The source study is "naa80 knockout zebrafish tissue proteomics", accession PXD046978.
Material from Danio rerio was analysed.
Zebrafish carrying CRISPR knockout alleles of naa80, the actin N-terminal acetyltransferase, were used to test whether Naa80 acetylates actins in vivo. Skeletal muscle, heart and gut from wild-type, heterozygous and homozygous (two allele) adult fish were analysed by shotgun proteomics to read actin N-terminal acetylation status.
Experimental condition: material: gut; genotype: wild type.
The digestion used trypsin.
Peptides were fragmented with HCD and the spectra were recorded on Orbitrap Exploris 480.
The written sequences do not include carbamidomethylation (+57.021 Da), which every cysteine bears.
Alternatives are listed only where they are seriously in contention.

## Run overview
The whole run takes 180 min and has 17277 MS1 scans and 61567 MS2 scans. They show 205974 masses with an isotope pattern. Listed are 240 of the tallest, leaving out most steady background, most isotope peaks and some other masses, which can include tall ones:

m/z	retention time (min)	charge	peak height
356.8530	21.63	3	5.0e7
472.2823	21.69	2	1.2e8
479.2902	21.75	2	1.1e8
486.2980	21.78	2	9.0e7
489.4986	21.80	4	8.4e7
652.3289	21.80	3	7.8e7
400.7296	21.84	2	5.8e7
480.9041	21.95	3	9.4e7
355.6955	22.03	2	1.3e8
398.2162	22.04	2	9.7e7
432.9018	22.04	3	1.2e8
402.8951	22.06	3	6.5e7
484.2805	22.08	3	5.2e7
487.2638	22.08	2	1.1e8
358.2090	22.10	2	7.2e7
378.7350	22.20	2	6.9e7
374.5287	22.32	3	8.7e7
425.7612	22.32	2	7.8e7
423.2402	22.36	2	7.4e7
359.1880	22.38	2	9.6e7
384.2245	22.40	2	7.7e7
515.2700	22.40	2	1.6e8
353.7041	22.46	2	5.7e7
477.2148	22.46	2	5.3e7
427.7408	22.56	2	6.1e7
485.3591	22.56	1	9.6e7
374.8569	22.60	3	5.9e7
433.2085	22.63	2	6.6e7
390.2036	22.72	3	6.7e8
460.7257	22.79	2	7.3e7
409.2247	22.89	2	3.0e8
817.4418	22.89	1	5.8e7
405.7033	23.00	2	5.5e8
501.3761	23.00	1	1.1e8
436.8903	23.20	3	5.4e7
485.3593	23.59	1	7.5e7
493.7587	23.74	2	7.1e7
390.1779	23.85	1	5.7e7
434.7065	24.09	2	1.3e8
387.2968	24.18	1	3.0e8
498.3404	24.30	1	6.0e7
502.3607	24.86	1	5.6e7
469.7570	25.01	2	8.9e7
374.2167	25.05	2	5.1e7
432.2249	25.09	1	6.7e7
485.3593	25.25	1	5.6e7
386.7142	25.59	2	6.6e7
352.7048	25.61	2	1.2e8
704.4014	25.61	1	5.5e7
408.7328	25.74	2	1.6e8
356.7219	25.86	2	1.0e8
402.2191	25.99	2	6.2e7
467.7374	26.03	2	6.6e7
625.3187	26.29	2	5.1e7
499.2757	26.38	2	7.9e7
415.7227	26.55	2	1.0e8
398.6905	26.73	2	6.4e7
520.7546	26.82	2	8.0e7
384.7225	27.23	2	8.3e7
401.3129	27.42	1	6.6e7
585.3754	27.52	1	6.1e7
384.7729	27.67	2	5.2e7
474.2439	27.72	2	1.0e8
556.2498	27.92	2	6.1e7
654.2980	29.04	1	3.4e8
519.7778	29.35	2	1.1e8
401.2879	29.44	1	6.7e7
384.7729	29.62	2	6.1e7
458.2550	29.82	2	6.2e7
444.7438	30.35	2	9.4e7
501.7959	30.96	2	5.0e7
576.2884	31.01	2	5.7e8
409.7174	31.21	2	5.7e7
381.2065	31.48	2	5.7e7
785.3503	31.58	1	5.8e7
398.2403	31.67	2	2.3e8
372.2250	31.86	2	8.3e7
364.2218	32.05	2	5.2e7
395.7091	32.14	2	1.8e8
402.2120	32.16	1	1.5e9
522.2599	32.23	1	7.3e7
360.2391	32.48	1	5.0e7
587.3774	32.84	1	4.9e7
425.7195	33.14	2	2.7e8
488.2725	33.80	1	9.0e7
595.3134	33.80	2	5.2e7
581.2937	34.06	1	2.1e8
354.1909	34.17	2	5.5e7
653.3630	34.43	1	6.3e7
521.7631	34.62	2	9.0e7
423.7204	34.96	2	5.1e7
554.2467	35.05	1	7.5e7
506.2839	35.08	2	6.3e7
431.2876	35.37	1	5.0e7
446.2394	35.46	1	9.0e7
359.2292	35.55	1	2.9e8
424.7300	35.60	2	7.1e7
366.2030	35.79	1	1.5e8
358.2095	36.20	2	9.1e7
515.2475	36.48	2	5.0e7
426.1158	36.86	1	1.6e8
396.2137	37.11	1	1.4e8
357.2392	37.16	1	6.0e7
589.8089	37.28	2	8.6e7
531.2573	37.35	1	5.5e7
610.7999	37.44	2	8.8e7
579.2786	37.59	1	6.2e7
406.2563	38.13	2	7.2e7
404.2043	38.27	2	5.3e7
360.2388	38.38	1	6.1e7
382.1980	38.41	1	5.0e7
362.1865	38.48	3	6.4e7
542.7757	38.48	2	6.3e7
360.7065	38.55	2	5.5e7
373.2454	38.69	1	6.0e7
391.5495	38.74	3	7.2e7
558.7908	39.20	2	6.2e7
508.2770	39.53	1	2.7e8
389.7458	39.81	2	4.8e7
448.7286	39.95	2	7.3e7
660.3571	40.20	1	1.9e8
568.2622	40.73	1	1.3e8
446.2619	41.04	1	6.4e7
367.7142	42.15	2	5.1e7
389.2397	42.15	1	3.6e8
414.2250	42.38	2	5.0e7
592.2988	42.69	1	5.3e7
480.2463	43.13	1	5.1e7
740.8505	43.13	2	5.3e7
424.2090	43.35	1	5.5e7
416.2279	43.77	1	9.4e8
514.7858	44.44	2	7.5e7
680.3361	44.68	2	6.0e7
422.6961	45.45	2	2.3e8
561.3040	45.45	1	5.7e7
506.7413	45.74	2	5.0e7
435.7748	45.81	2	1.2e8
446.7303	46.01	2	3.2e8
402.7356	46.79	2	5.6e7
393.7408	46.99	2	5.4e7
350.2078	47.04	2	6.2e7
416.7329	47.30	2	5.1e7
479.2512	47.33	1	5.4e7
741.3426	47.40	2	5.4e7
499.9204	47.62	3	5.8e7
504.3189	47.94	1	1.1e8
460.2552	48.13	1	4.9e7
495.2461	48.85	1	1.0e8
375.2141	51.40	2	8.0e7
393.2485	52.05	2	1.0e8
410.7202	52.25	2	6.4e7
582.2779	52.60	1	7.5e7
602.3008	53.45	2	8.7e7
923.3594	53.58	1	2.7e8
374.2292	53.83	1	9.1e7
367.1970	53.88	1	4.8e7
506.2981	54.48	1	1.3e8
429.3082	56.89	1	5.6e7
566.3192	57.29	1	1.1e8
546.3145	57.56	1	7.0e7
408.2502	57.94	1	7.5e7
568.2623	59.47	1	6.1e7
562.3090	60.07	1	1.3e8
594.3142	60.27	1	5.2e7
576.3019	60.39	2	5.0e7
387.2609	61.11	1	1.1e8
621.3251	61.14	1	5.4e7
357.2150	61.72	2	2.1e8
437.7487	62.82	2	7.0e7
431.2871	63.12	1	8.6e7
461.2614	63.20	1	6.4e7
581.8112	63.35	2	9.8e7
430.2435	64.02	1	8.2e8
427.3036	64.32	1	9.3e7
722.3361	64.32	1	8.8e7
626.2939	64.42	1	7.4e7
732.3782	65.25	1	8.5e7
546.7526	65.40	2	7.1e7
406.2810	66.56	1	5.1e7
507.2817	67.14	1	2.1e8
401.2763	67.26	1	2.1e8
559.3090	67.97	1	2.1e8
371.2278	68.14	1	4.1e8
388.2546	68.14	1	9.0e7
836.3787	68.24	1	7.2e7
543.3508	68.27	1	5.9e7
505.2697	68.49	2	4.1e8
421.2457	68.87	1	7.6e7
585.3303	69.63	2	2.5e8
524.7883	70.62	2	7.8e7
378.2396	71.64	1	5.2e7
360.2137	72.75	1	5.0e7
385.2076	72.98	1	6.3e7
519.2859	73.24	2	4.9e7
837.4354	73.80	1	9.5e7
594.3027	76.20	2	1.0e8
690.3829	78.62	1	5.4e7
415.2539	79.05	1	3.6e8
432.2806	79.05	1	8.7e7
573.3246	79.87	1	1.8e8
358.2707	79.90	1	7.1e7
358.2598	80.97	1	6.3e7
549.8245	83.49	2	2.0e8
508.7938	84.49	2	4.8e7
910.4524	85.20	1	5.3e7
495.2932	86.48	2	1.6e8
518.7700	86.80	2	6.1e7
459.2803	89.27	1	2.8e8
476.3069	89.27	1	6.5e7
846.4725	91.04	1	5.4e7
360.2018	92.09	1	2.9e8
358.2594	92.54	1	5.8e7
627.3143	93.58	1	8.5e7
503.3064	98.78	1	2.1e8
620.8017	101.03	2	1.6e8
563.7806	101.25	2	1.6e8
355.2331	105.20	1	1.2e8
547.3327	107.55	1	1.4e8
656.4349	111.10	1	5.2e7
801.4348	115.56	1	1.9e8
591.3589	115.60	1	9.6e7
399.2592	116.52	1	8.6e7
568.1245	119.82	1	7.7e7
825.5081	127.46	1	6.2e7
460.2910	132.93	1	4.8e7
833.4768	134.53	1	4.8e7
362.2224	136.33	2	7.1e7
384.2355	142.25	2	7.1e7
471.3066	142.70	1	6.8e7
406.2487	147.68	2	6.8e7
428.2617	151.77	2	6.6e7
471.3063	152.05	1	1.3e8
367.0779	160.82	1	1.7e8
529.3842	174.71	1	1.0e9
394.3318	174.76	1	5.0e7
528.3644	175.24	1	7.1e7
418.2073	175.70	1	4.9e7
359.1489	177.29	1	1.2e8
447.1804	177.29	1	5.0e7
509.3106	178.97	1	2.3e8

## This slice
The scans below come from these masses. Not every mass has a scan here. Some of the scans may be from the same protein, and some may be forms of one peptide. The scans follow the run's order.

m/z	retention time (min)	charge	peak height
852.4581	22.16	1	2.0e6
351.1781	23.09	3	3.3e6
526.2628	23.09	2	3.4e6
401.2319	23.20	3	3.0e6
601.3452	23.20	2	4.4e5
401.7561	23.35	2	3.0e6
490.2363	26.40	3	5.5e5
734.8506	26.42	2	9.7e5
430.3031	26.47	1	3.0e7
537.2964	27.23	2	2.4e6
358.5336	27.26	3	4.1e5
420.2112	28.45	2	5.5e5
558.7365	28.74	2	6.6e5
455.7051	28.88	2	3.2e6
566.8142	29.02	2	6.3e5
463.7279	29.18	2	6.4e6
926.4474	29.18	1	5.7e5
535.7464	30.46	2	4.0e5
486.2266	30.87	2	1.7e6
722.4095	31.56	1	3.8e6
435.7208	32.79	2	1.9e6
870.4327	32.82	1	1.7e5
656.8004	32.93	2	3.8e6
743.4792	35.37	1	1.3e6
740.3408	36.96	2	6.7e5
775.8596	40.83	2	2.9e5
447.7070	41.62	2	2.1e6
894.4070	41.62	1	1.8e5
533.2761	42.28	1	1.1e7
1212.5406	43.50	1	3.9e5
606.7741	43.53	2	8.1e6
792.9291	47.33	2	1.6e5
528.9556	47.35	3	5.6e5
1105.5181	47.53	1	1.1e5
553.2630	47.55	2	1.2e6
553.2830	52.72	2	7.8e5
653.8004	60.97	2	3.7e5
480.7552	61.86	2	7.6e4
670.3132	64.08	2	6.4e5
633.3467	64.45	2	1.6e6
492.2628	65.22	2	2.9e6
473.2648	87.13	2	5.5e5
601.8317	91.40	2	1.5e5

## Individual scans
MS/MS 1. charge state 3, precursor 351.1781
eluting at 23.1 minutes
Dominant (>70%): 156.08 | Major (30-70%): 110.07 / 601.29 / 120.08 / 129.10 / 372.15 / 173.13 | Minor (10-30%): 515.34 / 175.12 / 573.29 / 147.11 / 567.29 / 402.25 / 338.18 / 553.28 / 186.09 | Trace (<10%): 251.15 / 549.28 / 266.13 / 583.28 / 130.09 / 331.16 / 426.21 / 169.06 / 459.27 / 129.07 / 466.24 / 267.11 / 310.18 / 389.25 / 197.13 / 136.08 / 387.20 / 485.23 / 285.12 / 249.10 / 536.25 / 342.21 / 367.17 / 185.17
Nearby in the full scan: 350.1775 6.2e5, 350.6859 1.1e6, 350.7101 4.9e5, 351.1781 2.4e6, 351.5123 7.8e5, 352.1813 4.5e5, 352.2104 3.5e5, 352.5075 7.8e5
Match: SLHQTISEH
Reliability: firm
Source protein: Annexin (anxa2b, A8E5G1)
Ion assignments:
156.08 y1
285.12 y2
372.15 y3
485.23 y4
426.21 y7^2
338.18 b3
466.24 b4
567.29 b5
267.11 y2-H2O
549.28 b5-H2O
173.13 a2
251.15 LH internal
266.13 HQ internal
367.17 HQT internal
110.07 imm(H)

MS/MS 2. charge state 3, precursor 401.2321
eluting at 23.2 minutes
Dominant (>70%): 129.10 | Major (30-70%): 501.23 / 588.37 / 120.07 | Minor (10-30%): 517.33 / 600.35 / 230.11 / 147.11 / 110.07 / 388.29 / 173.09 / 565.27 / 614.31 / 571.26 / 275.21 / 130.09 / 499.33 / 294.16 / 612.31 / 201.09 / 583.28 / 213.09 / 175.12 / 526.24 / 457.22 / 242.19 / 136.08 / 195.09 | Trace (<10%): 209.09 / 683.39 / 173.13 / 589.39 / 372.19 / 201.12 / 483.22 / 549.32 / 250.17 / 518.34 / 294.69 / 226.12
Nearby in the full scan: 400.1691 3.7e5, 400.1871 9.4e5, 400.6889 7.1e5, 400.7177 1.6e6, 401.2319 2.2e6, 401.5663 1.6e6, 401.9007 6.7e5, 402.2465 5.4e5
Match: NKEELAEIKK
Reliability: firm
Source protein: Annexin (anxa2b, A8E5G1)
Ion assignments:
147.11 y1
275.21 y2
388.29 y3
517.33 y4
588.37 y5
294.69 y5^2
372.19 b3
501.23 b4
614.31 b5
129.10 y1-H2O
130.09 y1-NH3
499.33 y4-H2O
250.17 y4-H2O^2
226.12 b2-NH3
483.22 b4-H2O

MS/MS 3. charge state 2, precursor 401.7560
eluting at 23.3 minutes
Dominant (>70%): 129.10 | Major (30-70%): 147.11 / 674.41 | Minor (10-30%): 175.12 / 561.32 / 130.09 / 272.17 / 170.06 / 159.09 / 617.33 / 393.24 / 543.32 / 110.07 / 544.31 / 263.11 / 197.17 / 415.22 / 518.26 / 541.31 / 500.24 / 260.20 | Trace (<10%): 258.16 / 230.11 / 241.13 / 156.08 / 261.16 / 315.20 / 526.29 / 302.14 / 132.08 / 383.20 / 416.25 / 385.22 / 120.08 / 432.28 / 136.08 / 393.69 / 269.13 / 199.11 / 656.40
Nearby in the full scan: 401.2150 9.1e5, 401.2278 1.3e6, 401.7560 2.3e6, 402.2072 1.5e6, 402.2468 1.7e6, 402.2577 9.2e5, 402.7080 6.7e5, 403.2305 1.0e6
Match: KIETAIK
Reliability: firm
Source protein: Annexin (anxa2b, A8E5G1)
Ion assignments:
147.11 y1
260.20 y2
432.28 y4
561.32 y5
674.41 y6
543.32 b5
656.40 b6
129.10 y1-H2O
130.09 y1-NH3
526.29 b5-NH3
393.24 prec-NH3^2
302.14 ETA internal
415.22 IETA internal

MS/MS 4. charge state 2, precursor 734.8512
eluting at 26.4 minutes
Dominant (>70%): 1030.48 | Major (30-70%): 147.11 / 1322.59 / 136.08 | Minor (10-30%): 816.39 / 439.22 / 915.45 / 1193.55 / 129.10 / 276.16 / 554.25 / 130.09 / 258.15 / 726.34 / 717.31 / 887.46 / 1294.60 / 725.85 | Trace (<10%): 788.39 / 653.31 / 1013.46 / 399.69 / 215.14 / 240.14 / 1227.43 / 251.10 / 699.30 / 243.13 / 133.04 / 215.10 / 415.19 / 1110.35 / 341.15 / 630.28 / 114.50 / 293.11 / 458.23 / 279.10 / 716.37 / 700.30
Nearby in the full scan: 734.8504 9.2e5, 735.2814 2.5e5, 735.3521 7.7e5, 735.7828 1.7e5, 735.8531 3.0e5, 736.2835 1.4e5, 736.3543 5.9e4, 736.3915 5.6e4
Match: REEQSSVVDYEK
Reliability: firm
Source protein: Annexin (anxa2b, A8E5G1)
Ion assignments:
147.11 y1
276.16 y2
439.22 y3
554.25 y4
653.31 y5
415.19 b3
630.28 b5
717.31 b6
816.39 b7
915.45 b8
458.23 b8^2
1030.48 b9
1193.55 b10
1322.59 b11
129.10 y1-H2O
130.09 y1-NH3
258.15 y2-H2O
699.30 b6-H2O
700.30 b6-NH3
399.69 b7-H2O^2
1013.46 b9-NH3
788.39 a7
887.46 a8
1294.60 a11
725.85 prec-H2O^2
726.34 prec-NH3^2
215.10 VD internal
251.10 DY-CO internal
279.10 DY internal
293.11 YE internal
136.08 imm(Y)

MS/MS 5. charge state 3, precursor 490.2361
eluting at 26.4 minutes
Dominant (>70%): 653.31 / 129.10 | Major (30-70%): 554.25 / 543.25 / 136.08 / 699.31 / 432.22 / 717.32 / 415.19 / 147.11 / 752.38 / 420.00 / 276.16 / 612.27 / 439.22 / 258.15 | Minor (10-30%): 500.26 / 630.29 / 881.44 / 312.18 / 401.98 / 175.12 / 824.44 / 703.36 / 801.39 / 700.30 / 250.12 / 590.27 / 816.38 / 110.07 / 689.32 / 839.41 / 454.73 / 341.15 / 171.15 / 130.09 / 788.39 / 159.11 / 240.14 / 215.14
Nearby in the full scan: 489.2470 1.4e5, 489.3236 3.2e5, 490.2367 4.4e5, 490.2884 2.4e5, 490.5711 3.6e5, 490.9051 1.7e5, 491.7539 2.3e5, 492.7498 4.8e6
The same neutral mass as scan 4, at another charge and at about the same time. Recurring here: that scan's b5, b6, b7, y1, y2, y3, y4 and y5.
Match: REEQSSVVDYEK
Reliability: firm
Source protein: Annexin (anxa2b, A8E5G1)
Ion assignments:
147.11 y1
276.16 y2
439.22 y3
554.25 y4
653.31 y5
752.38 y6
839.41 y7
415.19 b3
543.25 b4
630.29 b5
717.32 b6
816.38 b7
129.10 y1-H2O
130.09 y1-NH3
258.15 y2-H2O
612.27 b5-H2O
699.31 b6-H2O
689.32 a6
788.39 a7
136.08 imm(Y)

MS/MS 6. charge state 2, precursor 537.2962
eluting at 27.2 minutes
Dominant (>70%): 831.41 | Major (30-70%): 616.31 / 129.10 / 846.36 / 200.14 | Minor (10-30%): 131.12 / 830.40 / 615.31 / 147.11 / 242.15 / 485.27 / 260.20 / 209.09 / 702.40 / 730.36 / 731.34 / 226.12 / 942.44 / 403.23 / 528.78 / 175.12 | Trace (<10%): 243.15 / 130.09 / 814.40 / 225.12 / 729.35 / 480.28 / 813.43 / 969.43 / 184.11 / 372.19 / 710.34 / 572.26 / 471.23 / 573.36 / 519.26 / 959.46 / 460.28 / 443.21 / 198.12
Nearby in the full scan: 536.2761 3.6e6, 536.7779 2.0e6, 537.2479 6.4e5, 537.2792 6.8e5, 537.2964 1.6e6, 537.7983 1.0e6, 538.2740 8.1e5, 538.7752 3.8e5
Relative to scan 2, the neutral mass is about 128.10 Da lighter. Recurring here: scan 2's b3 and y1. Moved by the same mass: that scan's y3 to 260.20 (y2 here), y5 to 460.28 (y4 here).
Match: NKEELAEIK
Reliability: firm
Source protein: Annexin (anxa2b, A8E5G1)
Ion assignments:
147.11 y1
260.20 y2
460.28 y4
573.36 y5
702.40 y6
480.28 y8^2
372.19 b3
814.40 b7
129.10 y1-H2O
130.09 y1-NH3
226.12 b2-NH3
528.78 prec-NH3^2
443.21 EELA internal

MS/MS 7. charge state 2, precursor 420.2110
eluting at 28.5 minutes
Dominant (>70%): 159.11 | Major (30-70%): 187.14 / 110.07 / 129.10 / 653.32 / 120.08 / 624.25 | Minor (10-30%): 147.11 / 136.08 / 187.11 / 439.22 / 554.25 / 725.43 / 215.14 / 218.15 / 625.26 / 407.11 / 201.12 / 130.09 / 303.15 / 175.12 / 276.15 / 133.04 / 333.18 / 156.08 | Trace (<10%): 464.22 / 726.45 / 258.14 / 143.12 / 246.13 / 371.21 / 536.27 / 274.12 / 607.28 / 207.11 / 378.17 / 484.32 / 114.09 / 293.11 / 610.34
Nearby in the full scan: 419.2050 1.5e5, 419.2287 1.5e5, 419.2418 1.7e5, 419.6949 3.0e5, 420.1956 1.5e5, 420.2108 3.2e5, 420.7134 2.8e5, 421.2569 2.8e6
Compared with scan 5, the neutral mass is about 629.28 Da lighter. Recurring here: scan 5's y1, y2, y3, y4 and y5. Moved by the same mass: that scan's b7 to 187.11 (b2 here).
Match: SVVDYEK
Reliability: firm
Source protein: Annexin (anxa2b, A8E5G1)
Ion assignments:
147.11 y1
276.15 y2
439.22 y3
554.25 y4
653.32 y5
187.11 b2
129.10 y1-H2O
130.09 y1-NH3
258.14 y2-H2O
159.11 a2
378.17 VDY internal
136.08 imm(Y)

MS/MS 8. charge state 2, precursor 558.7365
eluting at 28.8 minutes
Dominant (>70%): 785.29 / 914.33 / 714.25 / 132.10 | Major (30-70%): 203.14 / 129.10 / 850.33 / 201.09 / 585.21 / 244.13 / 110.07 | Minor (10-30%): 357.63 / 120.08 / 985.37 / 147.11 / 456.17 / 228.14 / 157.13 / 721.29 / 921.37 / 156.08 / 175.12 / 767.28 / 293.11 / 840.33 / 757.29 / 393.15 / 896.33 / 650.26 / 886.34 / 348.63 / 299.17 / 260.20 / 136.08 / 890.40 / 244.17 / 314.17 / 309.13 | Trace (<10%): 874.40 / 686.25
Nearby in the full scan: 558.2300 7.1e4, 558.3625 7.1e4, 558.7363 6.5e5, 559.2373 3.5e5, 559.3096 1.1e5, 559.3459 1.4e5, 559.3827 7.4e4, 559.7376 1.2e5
Match: HGNM(ox)EEAEAL
Reliability: firm
Source protein: Pre-mRNA-processing factor 39 (prpf39, Q1JPZ7)
Ion assignments:
132.10 y1
203.14 y2
309.13 b3
456.17 b4
585.21 b5
293.11 b5^2
714.25 b6
357.63 b6^2
785.29 b7
393.15 b7^2
914.33 b8
985.37 b9
314.17 y3-H2O
650.26 b6-CH4SO
348.63 b6-H2O^2
721.29 b7-CH4SO
767.28 b7-H2O
850.33 b8-CH4SO
921.37 b9-CH4SO
686.25 a6
757.29 a7
886.34 a8
201.09 EA internal
110.07 imm(H)

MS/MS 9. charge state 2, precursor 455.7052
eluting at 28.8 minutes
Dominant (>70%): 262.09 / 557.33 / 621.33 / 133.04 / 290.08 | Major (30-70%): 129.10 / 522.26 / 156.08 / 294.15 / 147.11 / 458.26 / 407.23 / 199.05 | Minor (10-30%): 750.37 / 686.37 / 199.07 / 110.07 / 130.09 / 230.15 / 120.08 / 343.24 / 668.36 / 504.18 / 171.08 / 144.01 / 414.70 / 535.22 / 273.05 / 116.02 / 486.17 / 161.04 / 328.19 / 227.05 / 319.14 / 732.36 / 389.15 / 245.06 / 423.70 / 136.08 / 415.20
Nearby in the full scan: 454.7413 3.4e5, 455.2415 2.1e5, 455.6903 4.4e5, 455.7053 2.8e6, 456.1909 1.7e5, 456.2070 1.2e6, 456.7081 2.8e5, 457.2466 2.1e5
Match: CEVDLM(ox)K
Reliability: firm
Source protein: Annexin (anxa2b, A8E5G1)
Ion assignments:
147.11 y1
294.15 y2
407.23 y3
522.26 y4
621.33 y5
750.37 y6
290.08 b2
389.15 b3
504.18 b4
129.10 y1-H2O
130.09 y1-NH3
230.15 y2-CH4SO
343.24 y3-CH4SO
458.26 y4-CH4SO
557.33 y5-CH4SO
686.37 y6-CH4SO
732.36 y6-H2O
486.17 b4-H2O
133.04 a1
262.09 a2
423.70 prec-CH4SO^2
328.19 VDL internal

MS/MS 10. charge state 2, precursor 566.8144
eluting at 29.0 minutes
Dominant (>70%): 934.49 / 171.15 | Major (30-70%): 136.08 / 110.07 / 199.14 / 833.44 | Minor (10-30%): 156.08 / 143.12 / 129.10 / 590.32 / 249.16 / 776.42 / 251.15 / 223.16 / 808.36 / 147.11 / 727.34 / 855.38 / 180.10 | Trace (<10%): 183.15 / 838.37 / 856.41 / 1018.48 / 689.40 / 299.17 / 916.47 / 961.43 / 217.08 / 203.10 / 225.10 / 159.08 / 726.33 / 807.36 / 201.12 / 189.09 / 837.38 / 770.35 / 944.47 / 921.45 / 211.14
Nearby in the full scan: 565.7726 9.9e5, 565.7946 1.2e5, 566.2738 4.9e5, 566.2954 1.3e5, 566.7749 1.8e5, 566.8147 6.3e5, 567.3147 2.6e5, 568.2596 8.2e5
Match: VVTGSVDQTVK
Reliability: firm
Source protein: Lissencephaly-1 homolog A (pafah1b1a, Q7T394) (or a close relative)
Ion assignments:
147.11 y1
590.32 y5
689.40 y6
776.42 y7
833.44 y8
934.49 y9
199.14 b2
129.10 y1-H2O
916.47 y9-H2O
171.15 a2
159.08 TG internal
201.12 VT internal

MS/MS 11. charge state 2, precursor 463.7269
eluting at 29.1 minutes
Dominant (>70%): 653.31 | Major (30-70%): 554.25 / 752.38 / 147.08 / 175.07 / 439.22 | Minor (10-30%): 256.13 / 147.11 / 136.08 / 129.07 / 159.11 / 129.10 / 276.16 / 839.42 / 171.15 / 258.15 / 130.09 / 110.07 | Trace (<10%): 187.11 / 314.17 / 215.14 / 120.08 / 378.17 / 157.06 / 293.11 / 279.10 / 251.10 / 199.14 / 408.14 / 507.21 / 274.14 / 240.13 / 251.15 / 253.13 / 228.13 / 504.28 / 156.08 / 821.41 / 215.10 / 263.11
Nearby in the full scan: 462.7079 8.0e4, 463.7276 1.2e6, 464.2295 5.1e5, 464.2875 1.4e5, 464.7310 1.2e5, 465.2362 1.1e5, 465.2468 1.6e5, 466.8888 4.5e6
Compared with scan 7, the neutral mass is about 87.03 Da heavier. Shared peaks include that scan's y1, y2, y3, y4 and y5. Shifted by that mass: that scan's b2 to 274.14 (b3 here).
Match: SSVVDYEK
Reliability: firm
Source protein: Annexin (anxa2b, A8E5G1)
Ion assignments:
147.11 y1
276.16 y2
439.22 y3
554.25 y4
653.31 y5
752.38 y6
839.42 y7
175.07 b2
274.14 b3
129.10 y1-H2O
130.09 y1-NH3
258.15 y2-H2O
821.41 y7-H2O
157.06 b2-H2O
256.13 b3-H2O
147.08 a2
159.11 SV-CO internal
171.15 VV-CO internal
187.11 SV internal
199.14 VV internal
215.10 VD internal
251.10 DY-CO internal
279.10 DY internal
293.11 YE internal
314.17 VVD internal
378.17 VDY internal
408.14 DYE internal
507.21 VDYE internal
136.08 imm(Y)

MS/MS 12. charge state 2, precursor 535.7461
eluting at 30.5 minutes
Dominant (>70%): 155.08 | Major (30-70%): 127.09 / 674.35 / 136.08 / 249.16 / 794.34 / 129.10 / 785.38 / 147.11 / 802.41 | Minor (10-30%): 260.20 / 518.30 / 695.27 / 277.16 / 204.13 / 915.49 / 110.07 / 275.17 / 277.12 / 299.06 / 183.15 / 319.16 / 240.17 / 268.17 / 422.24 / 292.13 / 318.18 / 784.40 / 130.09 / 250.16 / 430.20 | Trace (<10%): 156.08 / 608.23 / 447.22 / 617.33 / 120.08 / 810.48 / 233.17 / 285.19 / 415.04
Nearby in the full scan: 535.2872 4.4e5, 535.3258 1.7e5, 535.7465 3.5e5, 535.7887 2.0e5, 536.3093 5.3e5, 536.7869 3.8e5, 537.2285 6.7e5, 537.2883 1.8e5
Match: YIVSCADDK
Reliability: firm
Source protein: Lissencephaly-1 homolog A (pafah1b1a, Q7T394)
Ion assignments:
147.11 y1
608.23 y5
695.27 y6
794.34 y7
277.16 b2
129.10 y1-H2O
130.09 y1-NH3
430.20 y4-H2O
249.16 a2
136.08 imm(Y)
Probably mixed in: GPIQGGLQDGK (2+, m/z 535.29): b2 155.08, y2 204.13, b3 268.17, y3 319.16, y4 447.22, y6 617.33, y7 674.35, y8 802.41, y9 915.49

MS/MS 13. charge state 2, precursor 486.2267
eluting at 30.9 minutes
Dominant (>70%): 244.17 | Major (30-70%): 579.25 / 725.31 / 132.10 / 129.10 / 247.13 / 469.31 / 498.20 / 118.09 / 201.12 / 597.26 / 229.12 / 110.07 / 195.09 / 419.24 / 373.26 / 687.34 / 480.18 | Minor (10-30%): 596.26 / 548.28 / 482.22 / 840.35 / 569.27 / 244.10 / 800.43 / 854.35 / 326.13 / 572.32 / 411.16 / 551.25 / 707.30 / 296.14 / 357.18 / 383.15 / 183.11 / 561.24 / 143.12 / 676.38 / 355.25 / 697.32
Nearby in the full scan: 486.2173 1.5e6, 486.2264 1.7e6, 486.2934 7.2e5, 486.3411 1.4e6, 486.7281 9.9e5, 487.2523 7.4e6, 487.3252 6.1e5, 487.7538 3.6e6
Match: GHTDSVQDI
Reliability: firm
Source protein: Lissencephaly-1 homolog A (pafah1b1a, Q7T394) (or a close relative)
Ion assignments:
132.10 y1
247.13 y2
195.09 b2
296.14 b3
411.16 b4
498.20 b5
597.26 b6
840.35 b8
229.12 y2-H2O
357.18 y3-H2O
480.18 b5-H2O
579.25 b6-H2O
707.30 b7-H2O
569.27 a6
110.07 imm(H)

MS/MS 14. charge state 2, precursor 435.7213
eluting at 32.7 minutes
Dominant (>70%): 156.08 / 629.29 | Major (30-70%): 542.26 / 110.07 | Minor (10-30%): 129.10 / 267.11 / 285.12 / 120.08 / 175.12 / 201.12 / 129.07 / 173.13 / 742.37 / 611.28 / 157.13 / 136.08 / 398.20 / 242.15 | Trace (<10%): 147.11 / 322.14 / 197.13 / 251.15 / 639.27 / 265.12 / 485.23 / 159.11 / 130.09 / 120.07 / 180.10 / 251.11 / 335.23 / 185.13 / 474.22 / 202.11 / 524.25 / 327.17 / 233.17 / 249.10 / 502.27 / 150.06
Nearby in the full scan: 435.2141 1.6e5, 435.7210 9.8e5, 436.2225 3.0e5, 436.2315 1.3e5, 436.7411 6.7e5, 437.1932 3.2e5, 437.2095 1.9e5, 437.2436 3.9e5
Match: GALSGSLEH
Reliability: firm
Source protein: Annexin (anxa2b, A8E5G1)
Ion assignments:
156.08 y1
285.12 y2
398.20 y3
485.23 y4
542.26 y5
629.29 y6
742.37 y7
129.07 b2
242.15 b3
267.11 y2-H2O
524.25 y5-H2O
611.28 y6-H2O
157.13 AL-CO internal
173.13 LS-CO internal
185.13 AL internal
201.12 LS internal
110.07 imm(H)

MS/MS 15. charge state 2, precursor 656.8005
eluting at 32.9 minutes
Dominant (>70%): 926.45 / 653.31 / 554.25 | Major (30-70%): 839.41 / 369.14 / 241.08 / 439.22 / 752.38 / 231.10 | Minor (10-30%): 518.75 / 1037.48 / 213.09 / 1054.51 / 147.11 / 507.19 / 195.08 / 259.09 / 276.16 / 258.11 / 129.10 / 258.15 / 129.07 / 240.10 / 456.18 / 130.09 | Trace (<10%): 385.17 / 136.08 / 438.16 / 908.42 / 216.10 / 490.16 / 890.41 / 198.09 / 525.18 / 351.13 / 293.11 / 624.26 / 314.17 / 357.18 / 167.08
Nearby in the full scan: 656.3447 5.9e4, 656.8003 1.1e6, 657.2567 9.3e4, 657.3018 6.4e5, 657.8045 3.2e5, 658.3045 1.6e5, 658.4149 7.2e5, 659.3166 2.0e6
Against scan 5, this peptide measures about 156.10 Da lighter. Shared peaks include scan 5's y1, y2, y3, y4, y5, y6 and y7. Moved by the same mass: that scan's b3 to 259.09 (b2 here).
Match: EEQSSVVDYEK
Reliability: firm
Source protein: Annexin (anxa2b, A8E5G1)
Ion assignments:
147.11 y1
276.16 y2
439.22 y3
554.25 y4
653.31 y5
752.38 y6
839.41 y7
926.45 y8
1054.51 y9
259.09 b2
129.10 y1-H2O
130.09 y1-NH3
258.15 y2-H2O
1037.48 y9-NH3
518.75 y9-H2O^2
241.08 b2-H2O
369.14 b3-H2O
456.18 b4-H2O
231.10 a2
198.09 QS-H2O internal
216.10 QS internal
240.10 EQ-H2O internal
258.11 EQ internal
293.11 YE internal
314.17 VVD internal
136.08 imm(Y)

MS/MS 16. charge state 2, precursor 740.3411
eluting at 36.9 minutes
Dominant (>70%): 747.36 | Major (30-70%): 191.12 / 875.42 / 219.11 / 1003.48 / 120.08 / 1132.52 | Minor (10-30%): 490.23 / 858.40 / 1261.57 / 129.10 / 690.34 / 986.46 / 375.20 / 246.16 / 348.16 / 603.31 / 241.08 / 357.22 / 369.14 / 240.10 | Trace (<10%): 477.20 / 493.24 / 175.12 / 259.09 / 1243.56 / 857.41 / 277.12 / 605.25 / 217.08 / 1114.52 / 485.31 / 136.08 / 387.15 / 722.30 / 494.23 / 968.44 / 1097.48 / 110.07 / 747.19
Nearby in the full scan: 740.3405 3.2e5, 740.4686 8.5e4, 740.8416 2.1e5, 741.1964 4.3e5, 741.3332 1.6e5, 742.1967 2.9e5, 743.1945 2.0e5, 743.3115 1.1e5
Match: AFEEQQGSIDEAR
Reliability: firm
Source protein: Pre-mRNA-processing factor 39 (prpf39, Q1JPZ7)
Ion assignments:
175.12 y1
246.16 y2
375.20 y3
490.23 y4
603.31 y5
690.34 y6
747.36 y7
875.42 y8
1003.48 y9
1132.52 y10
1261.57 y11
219.11 b2
348.16 b3
477.20 b4
605.25 b5
857.41 y8-H2O
858.40 y8-NH3
986.46 y9-NH3
493.24 y9-H2O^2
1114.52 y10-H2O
1243.56 y11-H2O
191.12 a2
241.08 EE-H2O internal
259.09 EE internal
277.12 FE internal
369.14 EEQ-H2O internal
387.15 EEQ internal
120.08 imm(F)

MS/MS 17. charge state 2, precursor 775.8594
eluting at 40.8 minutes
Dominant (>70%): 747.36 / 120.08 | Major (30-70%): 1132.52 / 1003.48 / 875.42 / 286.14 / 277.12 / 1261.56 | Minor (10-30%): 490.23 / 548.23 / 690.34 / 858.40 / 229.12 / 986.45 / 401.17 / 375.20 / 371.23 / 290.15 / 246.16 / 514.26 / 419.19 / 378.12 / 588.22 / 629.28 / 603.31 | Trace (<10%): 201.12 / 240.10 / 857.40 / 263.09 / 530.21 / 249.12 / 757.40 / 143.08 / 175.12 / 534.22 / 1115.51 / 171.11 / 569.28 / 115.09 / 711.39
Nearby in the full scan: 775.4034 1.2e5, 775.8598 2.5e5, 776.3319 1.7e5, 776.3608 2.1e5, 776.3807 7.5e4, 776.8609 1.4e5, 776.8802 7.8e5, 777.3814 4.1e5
Against scan 16, the neutral mass is about 71.04 Da heavier. Shared peaks include that scan's y3, y4, y5, y6, y7, y8, y9 and y10. Moved by the same mass: scan 16's b2 to 290.15 (b3 here), b3 to 419.19 (b4 here).
Match: AAFEEQQGSIDEAR
Reliability: firm
Source protein: Pre-mRNA-processing factor 39 (prpf39, Q1JPZ7)
Ion assignments:
175.12 y1
246.16 y2
375.20 y3
490.23 y4
603.31 y5
690.34 y6
747.36 y7
875.42 y8
1003.48 y9
1132.52 y10
143.08 b2
290.15 b3
419.19 b4
858.40 y8-NH3
986.45 y9-NH3
115.09 a2
201.12 SI internal
229.12 ID internal
249.12 FE-CO internal
277.12 FE internal
534.22 FEEQ internal
120.08 imm(F)

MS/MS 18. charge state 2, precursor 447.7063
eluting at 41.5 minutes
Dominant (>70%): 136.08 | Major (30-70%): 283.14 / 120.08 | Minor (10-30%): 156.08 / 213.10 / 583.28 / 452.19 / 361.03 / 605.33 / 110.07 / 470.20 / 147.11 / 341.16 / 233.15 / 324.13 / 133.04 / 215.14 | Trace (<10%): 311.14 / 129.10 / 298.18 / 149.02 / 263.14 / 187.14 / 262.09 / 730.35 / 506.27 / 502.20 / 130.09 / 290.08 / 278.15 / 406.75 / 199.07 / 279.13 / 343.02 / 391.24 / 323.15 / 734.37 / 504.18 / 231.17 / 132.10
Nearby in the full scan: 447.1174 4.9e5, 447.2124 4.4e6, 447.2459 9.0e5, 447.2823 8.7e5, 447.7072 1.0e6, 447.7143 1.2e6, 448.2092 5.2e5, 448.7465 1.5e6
Against scan 9, the neutral mass is about 16.00 Da lighter. Recurring here: scan 9's b2, b4 and y1. Shifted by that mass: scan 9's y2 to 278.15, y3 to 391.24, y4 to 506.27, y5 to 605.33, y6 to 734.37.
Match: CEVDLMK
Reliability: firm
Source protein: Annexin (anxa2b, A8E5G1)
Ion assignments:
147.11 y1
278.15 y2
391.24 y3
506.27 y4
605.33 y5
734.37 y6
290.08 b2
504.18 b4
129.10 y1-H2O
130.09 y1-NH3
133.04 a1
262.09 a2

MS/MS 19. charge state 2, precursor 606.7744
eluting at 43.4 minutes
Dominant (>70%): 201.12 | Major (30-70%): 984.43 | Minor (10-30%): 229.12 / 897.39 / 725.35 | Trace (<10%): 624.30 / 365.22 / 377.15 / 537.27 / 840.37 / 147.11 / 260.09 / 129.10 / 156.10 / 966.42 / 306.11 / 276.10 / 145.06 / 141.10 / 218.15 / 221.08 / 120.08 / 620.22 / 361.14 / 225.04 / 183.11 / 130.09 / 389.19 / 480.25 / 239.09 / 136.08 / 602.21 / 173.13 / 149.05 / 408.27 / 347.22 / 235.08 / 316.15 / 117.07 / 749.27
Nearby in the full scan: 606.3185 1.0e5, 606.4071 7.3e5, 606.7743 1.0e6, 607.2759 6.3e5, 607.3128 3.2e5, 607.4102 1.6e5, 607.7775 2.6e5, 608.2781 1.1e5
Match: DISGDTSGDFAK
Reliability: firm
Source protein: Annexin (anxa2b, A8E5G1)
Ion assignments:
147.11 y1
218.15 y2
365.22 y3
480.25 y4
537.27 y5
624.30 y6
725.35 y7
840.37 y8
897.39 y9
984.43 y10
229.12 b2
316.15 b3
129.10 y1-H2O
130.09 y1-NH3
966.42 y10-H2O
201.12 a2
117.07 SG-CO internal
145.06 SG internal
260.09 SGD internal
361.14 SGDT internal
120.08 imm(F)

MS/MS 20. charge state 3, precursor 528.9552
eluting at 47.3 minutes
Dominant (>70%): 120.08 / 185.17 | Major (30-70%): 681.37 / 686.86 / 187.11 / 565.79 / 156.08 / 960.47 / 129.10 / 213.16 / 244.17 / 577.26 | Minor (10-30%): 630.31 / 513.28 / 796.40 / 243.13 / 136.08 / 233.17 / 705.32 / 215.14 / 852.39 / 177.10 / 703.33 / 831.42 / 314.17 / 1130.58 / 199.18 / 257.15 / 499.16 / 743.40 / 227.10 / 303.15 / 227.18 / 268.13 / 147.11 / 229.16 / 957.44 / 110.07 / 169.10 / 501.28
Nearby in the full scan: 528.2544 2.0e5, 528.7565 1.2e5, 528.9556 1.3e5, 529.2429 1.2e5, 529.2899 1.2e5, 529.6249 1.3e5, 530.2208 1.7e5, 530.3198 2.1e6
Match: VLLEAVEKDETNPK
Reliability: firm
Source protein: Pre-mRNA-processing factor 39 (prpf39, Q1JPZ7)
Ion assignments:
147.11 y1
244.17 y2
703.33 y6
831.42 y7
960.47 y8
1130.58 y10
565.79 y10^2
630.31 y11^2
686.86 y12^2
743.40 y13^2
213.16 b2
129.10 y1-H2O
185.17 a2
314.17 LEA internal

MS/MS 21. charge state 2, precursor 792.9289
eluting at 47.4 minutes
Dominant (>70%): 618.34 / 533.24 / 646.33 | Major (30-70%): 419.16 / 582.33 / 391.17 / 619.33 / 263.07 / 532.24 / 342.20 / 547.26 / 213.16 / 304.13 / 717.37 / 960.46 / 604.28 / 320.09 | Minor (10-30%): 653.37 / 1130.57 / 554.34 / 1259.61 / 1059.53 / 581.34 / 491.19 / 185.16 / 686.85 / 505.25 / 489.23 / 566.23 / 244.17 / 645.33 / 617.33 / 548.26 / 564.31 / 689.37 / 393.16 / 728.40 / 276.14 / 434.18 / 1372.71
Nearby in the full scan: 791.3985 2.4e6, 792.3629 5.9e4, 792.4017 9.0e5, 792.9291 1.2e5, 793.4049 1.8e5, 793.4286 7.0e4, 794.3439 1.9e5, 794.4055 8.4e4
The same neutral mass as scan 20, in a different charge state and at about the same time. Recurring here: that scan's b2, y2, y8, y10 and y12^2.
Match: VLLEAVEKDETNPK
Reliability: good
Source protein: Pre-mRNA-processing factor 39 (prpf39, Q1JPZ7)
Ion assignments:
244.17 y2
960.46 y8
1059.53 y9
1130.57 y10
1259.61 y11
1372.71 y12
686.85 y12^2
213.16 b2
185.16 a2

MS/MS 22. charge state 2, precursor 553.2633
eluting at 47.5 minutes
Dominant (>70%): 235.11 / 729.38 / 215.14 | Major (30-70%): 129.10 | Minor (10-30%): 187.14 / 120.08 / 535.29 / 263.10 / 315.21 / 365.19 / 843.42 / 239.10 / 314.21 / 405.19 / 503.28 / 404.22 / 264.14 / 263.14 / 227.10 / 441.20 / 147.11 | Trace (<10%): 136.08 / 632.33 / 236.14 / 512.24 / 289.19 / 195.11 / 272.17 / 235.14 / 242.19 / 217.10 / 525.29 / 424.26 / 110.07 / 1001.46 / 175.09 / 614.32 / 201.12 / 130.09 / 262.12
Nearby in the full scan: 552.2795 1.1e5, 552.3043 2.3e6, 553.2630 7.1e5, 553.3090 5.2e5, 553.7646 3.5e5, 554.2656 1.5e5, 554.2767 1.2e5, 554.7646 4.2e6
Match: DFNPEVDAAK
Reliability: firm
Source protein: Annexin (anxa2b, A8E5G1)
Ion assignments:
147.11 y1
289.19 y3
404.22 y4
503.28 y5
632.33 y6
729.38 y7
365.19 y7^2
843.42 y8
263.10 b2
129.10 y1-H2O
130.09 y1-NH3
201.12 y2-NH3
614.32 y6-H2O
235.11 a2
227.10 PE internal
262.12 FN internal
441.20 PEVD internal
512.24 PEVDA internal
120.08 imm(F)

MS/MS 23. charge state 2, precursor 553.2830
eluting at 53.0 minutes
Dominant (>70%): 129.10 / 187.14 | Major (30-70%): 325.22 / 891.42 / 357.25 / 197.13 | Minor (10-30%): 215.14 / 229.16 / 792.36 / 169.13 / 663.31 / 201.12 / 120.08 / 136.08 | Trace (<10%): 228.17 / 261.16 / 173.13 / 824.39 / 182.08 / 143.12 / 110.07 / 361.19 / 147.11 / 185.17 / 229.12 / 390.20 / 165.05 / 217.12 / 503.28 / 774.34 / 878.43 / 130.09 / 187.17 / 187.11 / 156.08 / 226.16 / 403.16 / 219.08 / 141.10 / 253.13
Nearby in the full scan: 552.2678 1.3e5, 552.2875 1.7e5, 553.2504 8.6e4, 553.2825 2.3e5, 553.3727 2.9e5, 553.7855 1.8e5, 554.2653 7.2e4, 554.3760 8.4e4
Match: TLVECLENK
Reliability: firm
Source protein: Annexin (anxa2b, A8E5G1)
Ion assignments:
147.11 y1
261.16 y2
390.20 y3
503.28 y4
663.31 y5
792.36 y6
891.42 y7
215.14 b2
129.10 y1-H2O
130.09 y1-NH3
774.34 y6-H2O
197.13 b2-H2O
187.14 a2
403.16 ECL internal

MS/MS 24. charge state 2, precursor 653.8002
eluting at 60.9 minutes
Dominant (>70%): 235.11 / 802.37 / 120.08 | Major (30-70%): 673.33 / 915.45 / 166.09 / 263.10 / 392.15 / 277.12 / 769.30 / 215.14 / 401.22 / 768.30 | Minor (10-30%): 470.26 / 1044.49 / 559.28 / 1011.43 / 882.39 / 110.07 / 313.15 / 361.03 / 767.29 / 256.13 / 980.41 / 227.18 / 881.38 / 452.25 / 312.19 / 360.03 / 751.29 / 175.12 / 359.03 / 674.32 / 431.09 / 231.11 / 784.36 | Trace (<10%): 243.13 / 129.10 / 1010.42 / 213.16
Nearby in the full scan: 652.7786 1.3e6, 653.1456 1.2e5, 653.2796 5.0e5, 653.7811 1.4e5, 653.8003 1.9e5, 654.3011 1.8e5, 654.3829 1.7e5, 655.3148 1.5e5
Match: DFELENGTPER
Reliability: firm
Source protein: Pre-mRNA-processing factor 39 (prpf39, Q1JPZ7)
Ion assignments:
175.12 y1
401.22 y3
559.28 y5
673.33 y6
802.37 y7
915.45 y8
1044.49 y9
263.10 b2
392.15 b3
784.36 y7-H2O
235.11 a2
215.14 EL-CO internal
243.13 EL internal
256.13 GTP internal
277.12 FE internal
120.08 imm(F)

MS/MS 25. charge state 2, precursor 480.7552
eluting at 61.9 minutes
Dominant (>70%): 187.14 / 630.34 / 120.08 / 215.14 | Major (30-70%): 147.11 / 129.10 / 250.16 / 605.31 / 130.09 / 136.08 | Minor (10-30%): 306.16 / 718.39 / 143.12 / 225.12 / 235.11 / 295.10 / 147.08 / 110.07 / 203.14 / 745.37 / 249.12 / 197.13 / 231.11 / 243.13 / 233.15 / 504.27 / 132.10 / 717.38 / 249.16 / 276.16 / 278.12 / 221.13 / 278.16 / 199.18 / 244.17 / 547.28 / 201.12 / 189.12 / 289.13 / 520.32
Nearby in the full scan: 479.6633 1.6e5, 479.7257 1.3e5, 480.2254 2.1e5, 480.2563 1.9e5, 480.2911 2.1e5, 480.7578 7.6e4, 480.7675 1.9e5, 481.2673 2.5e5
Match: TLDPDATVK at M+1
Reliability: speculative
Ion assignments:
147.11 y1
630.34 y6
745.37 y7
215.14 b2
129.10 y1-H2O
130.09 y1-NH3
201.12 y4-NH3^2
197.13 b2-H2O
187.14 a2

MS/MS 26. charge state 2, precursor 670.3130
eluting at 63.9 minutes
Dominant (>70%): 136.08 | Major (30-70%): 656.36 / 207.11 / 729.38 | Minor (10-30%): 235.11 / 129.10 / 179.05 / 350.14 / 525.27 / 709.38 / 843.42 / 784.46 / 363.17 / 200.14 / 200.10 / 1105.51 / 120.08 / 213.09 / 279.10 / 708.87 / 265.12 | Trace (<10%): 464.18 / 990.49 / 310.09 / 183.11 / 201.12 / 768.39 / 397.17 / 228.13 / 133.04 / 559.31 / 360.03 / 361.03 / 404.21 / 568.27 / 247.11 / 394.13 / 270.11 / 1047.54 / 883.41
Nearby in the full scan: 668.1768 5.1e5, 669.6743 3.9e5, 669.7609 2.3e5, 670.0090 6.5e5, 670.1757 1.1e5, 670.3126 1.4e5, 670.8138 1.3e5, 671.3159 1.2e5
Compared with scan 22, the neutral mass is about 234.10 Da heavier. Shared peaks include scan 22's y4, y7 and y8.
Match: AYDFNPEVDAAK
Reliability: good
Source protein: Annexin (anxa2b, A8E5G1)
Ion assignments:
404.21 y4
729.38 y7
843.42 y8
990.49 y9
1105.51 y10
235.11 b2
350.14 b3
129.10 y1-H2O
200.14 y2-H2O
201.12 y2-NH3
207.11 a2
279.10 YD internal
120.08 imm(F)
136.08 imm(Y)

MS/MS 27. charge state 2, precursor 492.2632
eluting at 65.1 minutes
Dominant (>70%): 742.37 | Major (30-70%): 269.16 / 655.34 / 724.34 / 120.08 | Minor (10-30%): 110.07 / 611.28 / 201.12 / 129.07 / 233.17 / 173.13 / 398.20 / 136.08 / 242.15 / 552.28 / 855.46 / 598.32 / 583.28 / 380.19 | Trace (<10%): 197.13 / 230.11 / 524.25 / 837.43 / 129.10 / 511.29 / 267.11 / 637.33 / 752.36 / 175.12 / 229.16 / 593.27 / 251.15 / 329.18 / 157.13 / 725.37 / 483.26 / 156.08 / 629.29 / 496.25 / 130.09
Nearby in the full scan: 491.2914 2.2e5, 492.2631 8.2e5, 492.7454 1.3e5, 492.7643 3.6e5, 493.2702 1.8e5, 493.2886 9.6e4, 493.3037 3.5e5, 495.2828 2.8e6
Against scan 14, this peptide measures about 113.08 Da heavier. Recurring here: that scan's b2 and b3. Moved by the same mass: that scan's y1 to 269.16 (y2 here), y2 to 398.20 (y3 here), y3 to 511.29 (y4 here), y4 to 598.32 (y5 here), y5 to 655.34 (y6 here).
Match: GALSGSLEHL
Reliability: firm
Source protein: Annexin (anxa2b, A8E5G1)
Ion assignments:
269.16 y2
398.20 y3
511.29 y4
598.32 y5
655.34 y6
742.37 y7
855.46 y8
129.07 b2
242.15 b3
329.18 b4
251.15 y2-H2O
380.19 y3-H2O
637.33 y6-H2O
483.26 prec-H2O^2
173.13 LS-CO internal
201.12 LS internal
267.11 EH internal
110.07 imm(H)

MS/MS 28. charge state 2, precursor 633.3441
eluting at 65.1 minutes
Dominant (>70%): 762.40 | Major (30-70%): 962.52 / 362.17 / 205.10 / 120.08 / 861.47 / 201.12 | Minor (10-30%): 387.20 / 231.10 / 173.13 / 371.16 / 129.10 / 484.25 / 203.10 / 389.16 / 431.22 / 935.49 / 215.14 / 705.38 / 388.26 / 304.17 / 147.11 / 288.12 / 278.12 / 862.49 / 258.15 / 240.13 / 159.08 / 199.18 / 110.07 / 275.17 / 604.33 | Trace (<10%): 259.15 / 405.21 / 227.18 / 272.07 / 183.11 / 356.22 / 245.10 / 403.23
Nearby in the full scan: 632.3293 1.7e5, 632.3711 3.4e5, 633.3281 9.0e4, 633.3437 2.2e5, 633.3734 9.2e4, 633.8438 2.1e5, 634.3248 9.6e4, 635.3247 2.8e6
Match: FGVTVGTSELQK
Reliability: firm
Source protein: COMM domain-containing protein 7 (commd7, Q6DBX2)
Ion assignments:
147.11 y1
275.17 y2
388.26 y3
604.33 y5
705.38 y6
762.40 y7
861.47 y8
962.52 y9
205.10 b2
304.17 b3
405.21 b4
129.10 y1-H2O
258.15 y2-NH3
387.20 b4-H2O
159.08 GT internal
173.13 VT-CO internal
183.11 VT-H2O internal
201.12 VT internal
120.08 imm(F)

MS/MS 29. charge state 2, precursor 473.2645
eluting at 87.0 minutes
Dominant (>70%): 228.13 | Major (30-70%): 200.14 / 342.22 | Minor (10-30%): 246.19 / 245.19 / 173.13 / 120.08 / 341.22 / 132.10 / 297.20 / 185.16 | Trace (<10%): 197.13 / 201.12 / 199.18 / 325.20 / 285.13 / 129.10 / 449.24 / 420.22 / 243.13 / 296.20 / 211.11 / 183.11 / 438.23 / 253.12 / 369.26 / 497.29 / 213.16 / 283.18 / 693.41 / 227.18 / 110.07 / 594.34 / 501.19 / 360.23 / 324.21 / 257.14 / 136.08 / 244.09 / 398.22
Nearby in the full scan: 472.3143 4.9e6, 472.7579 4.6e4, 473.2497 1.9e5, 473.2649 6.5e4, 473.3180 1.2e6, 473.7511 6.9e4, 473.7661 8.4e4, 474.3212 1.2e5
Match: VIFHPVFS
Reliability: good
Source protein: Lissencephaly-1 homolog A (pafah1b1a, Q7T394) (or a close relative)
Ion assignments:
253.12 y2
449.24 y4
213.16 b2
360.23 b3
497.29 b4
594.34 b5
693.41 b6
342.22 b3-H2O
185.16 a2
398.22 IFH internal
110.07 imm(H)
120.08 imm(F)

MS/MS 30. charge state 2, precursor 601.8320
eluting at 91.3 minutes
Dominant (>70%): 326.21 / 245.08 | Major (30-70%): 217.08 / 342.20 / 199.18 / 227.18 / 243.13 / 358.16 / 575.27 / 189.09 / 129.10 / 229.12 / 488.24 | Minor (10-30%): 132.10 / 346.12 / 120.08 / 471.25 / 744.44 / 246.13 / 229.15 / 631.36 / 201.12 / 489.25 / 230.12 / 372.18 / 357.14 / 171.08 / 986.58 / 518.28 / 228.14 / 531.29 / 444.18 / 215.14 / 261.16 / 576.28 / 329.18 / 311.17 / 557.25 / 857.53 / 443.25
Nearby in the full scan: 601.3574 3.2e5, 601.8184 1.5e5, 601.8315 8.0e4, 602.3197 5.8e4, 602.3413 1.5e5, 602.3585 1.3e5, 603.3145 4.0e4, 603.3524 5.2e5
Match: SEELIIEEIK
Reliability: firm
Source protein: Cytochrome P450 2K6 (cyp2k6, F1Q8C3)
Ion assignments:
518.28 y4
631.36 y5
744.44 y6
857.53 y7
986.58 y8
217.08 b2
346.12 b3
129.10 y1-H2O
189.09 a2

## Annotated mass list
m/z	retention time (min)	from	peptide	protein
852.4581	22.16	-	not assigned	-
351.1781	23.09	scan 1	SLHQTISEH	anxa2b
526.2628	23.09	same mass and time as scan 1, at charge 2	SLHQTISEH	anxa2b
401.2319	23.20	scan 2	NKEELAEIKK	anxa2b
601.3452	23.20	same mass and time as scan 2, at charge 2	NKEELAEIKK	anxa2b
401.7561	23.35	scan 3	KIETAIK	anxa2b
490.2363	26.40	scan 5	REEQSSVVDYEK	anxa2b
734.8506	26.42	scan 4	REEQSSVVDYEK	anxa2b
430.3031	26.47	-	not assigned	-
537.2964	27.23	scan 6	NKEELAEIK	anxa2b
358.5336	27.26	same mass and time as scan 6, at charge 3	NKEELAEIK	anxa2b
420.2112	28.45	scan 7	SVVDYEK	anxa2b
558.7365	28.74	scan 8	HGNM(ox)EEAEAL	prpf39
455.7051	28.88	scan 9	CEVDLM(ox)K	anxa2b
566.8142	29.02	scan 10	VVTGSVDQTVK	pafah1b1a (or a close relative)
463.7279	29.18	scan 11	SSVVDYEK	anxa2b
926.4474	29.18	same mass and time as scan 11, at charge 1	SSVVDYEK	anxa2b
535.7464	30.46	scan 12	YIVSCADDK	pafah1b1a
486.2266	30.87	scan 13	GHTDSVQDI	pafah1b1a (or a close relative)
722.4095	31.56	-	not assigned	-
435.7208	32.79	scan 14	GALSGSLEH	anxa2b
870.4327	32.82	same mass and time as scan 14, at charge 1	GALSGSLEH	anxa2b
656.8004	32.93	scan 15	EEQSSVVDYEK	anxa2b
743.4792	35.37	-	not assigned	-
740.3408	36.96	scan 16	AFEEQQGSIDEAR	prpf39
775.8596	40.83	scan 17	AAFEEQQGSIDEAR	prpf39
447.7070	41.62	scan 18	CEVDLMK	anxa2b
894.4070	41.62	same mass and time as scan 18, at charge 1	CEVDLMK	anxa2b
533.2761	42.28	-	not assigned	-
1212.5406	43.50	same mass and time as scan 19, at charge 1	DISGDTSGDFAK	anxa2b
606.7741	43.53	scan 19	DISGDTSGDFAK	anxa2b
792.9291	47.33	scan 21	VLLEAVEKDETNPK	prpf39
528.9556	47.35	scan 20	VLLEAVEKDETNPK	prpf39
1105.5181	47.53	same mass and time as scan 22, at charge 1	DFNPEVDAAK	anxa2b
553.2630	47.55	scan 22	DFNPEVDAAK	anxa2b
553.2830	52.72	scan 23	TLVECLENK	anxa2b
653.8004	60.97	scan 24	DFELENGTPER	prpf39
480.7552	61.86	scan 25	TLDPDATVK at M+1 (only a guess)	-
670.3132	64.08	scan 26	AYDFNPEVDAAK	anxa2b
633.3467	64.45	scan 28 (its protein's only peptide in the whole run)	FGVTVGTSELQK	commd7 (rests on one peptide)
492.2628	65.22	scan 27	GALSGSLEHL	anxa2b
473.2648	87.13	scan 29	VIFHPVFS	pafah1b1a (or a close relative)
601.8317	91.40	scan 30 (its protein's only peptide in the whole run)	SEELIIEEIK	cyp2k6 (rests on one peptide)

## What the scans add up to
- Scans 1, 2, 3, 4, 5, 6, 7, 9, 11, 14, 15, 18, 19, 22, 23, 26 and 27: 15 peptides of Annexin (anxa2b, A8E5G1). These scans cover residues 29-46, 88-97, 135-144, 157-168, 178-189, 257-265, 295-301 and 313-321 of its 338 residues.
- Scans 8, 16, 17, 20, 21 and 24: 5 peptides of Pre-mRNA-processing factor 39 (prpf39, Q1JPZ7). These scans cover residues 436-446, 503-516, 543-552 and 590-603 of its 752 residues.
- Scans 10, 12, 13 and 29: 4 peptides of Lissencephaly-1 homolog A (pafah1b1a, Q7T394). These scans cover residues 114-121, 148-156, 352-360 and 395-405 of its 410 residues. 3 of the peptides could also come from a close relative.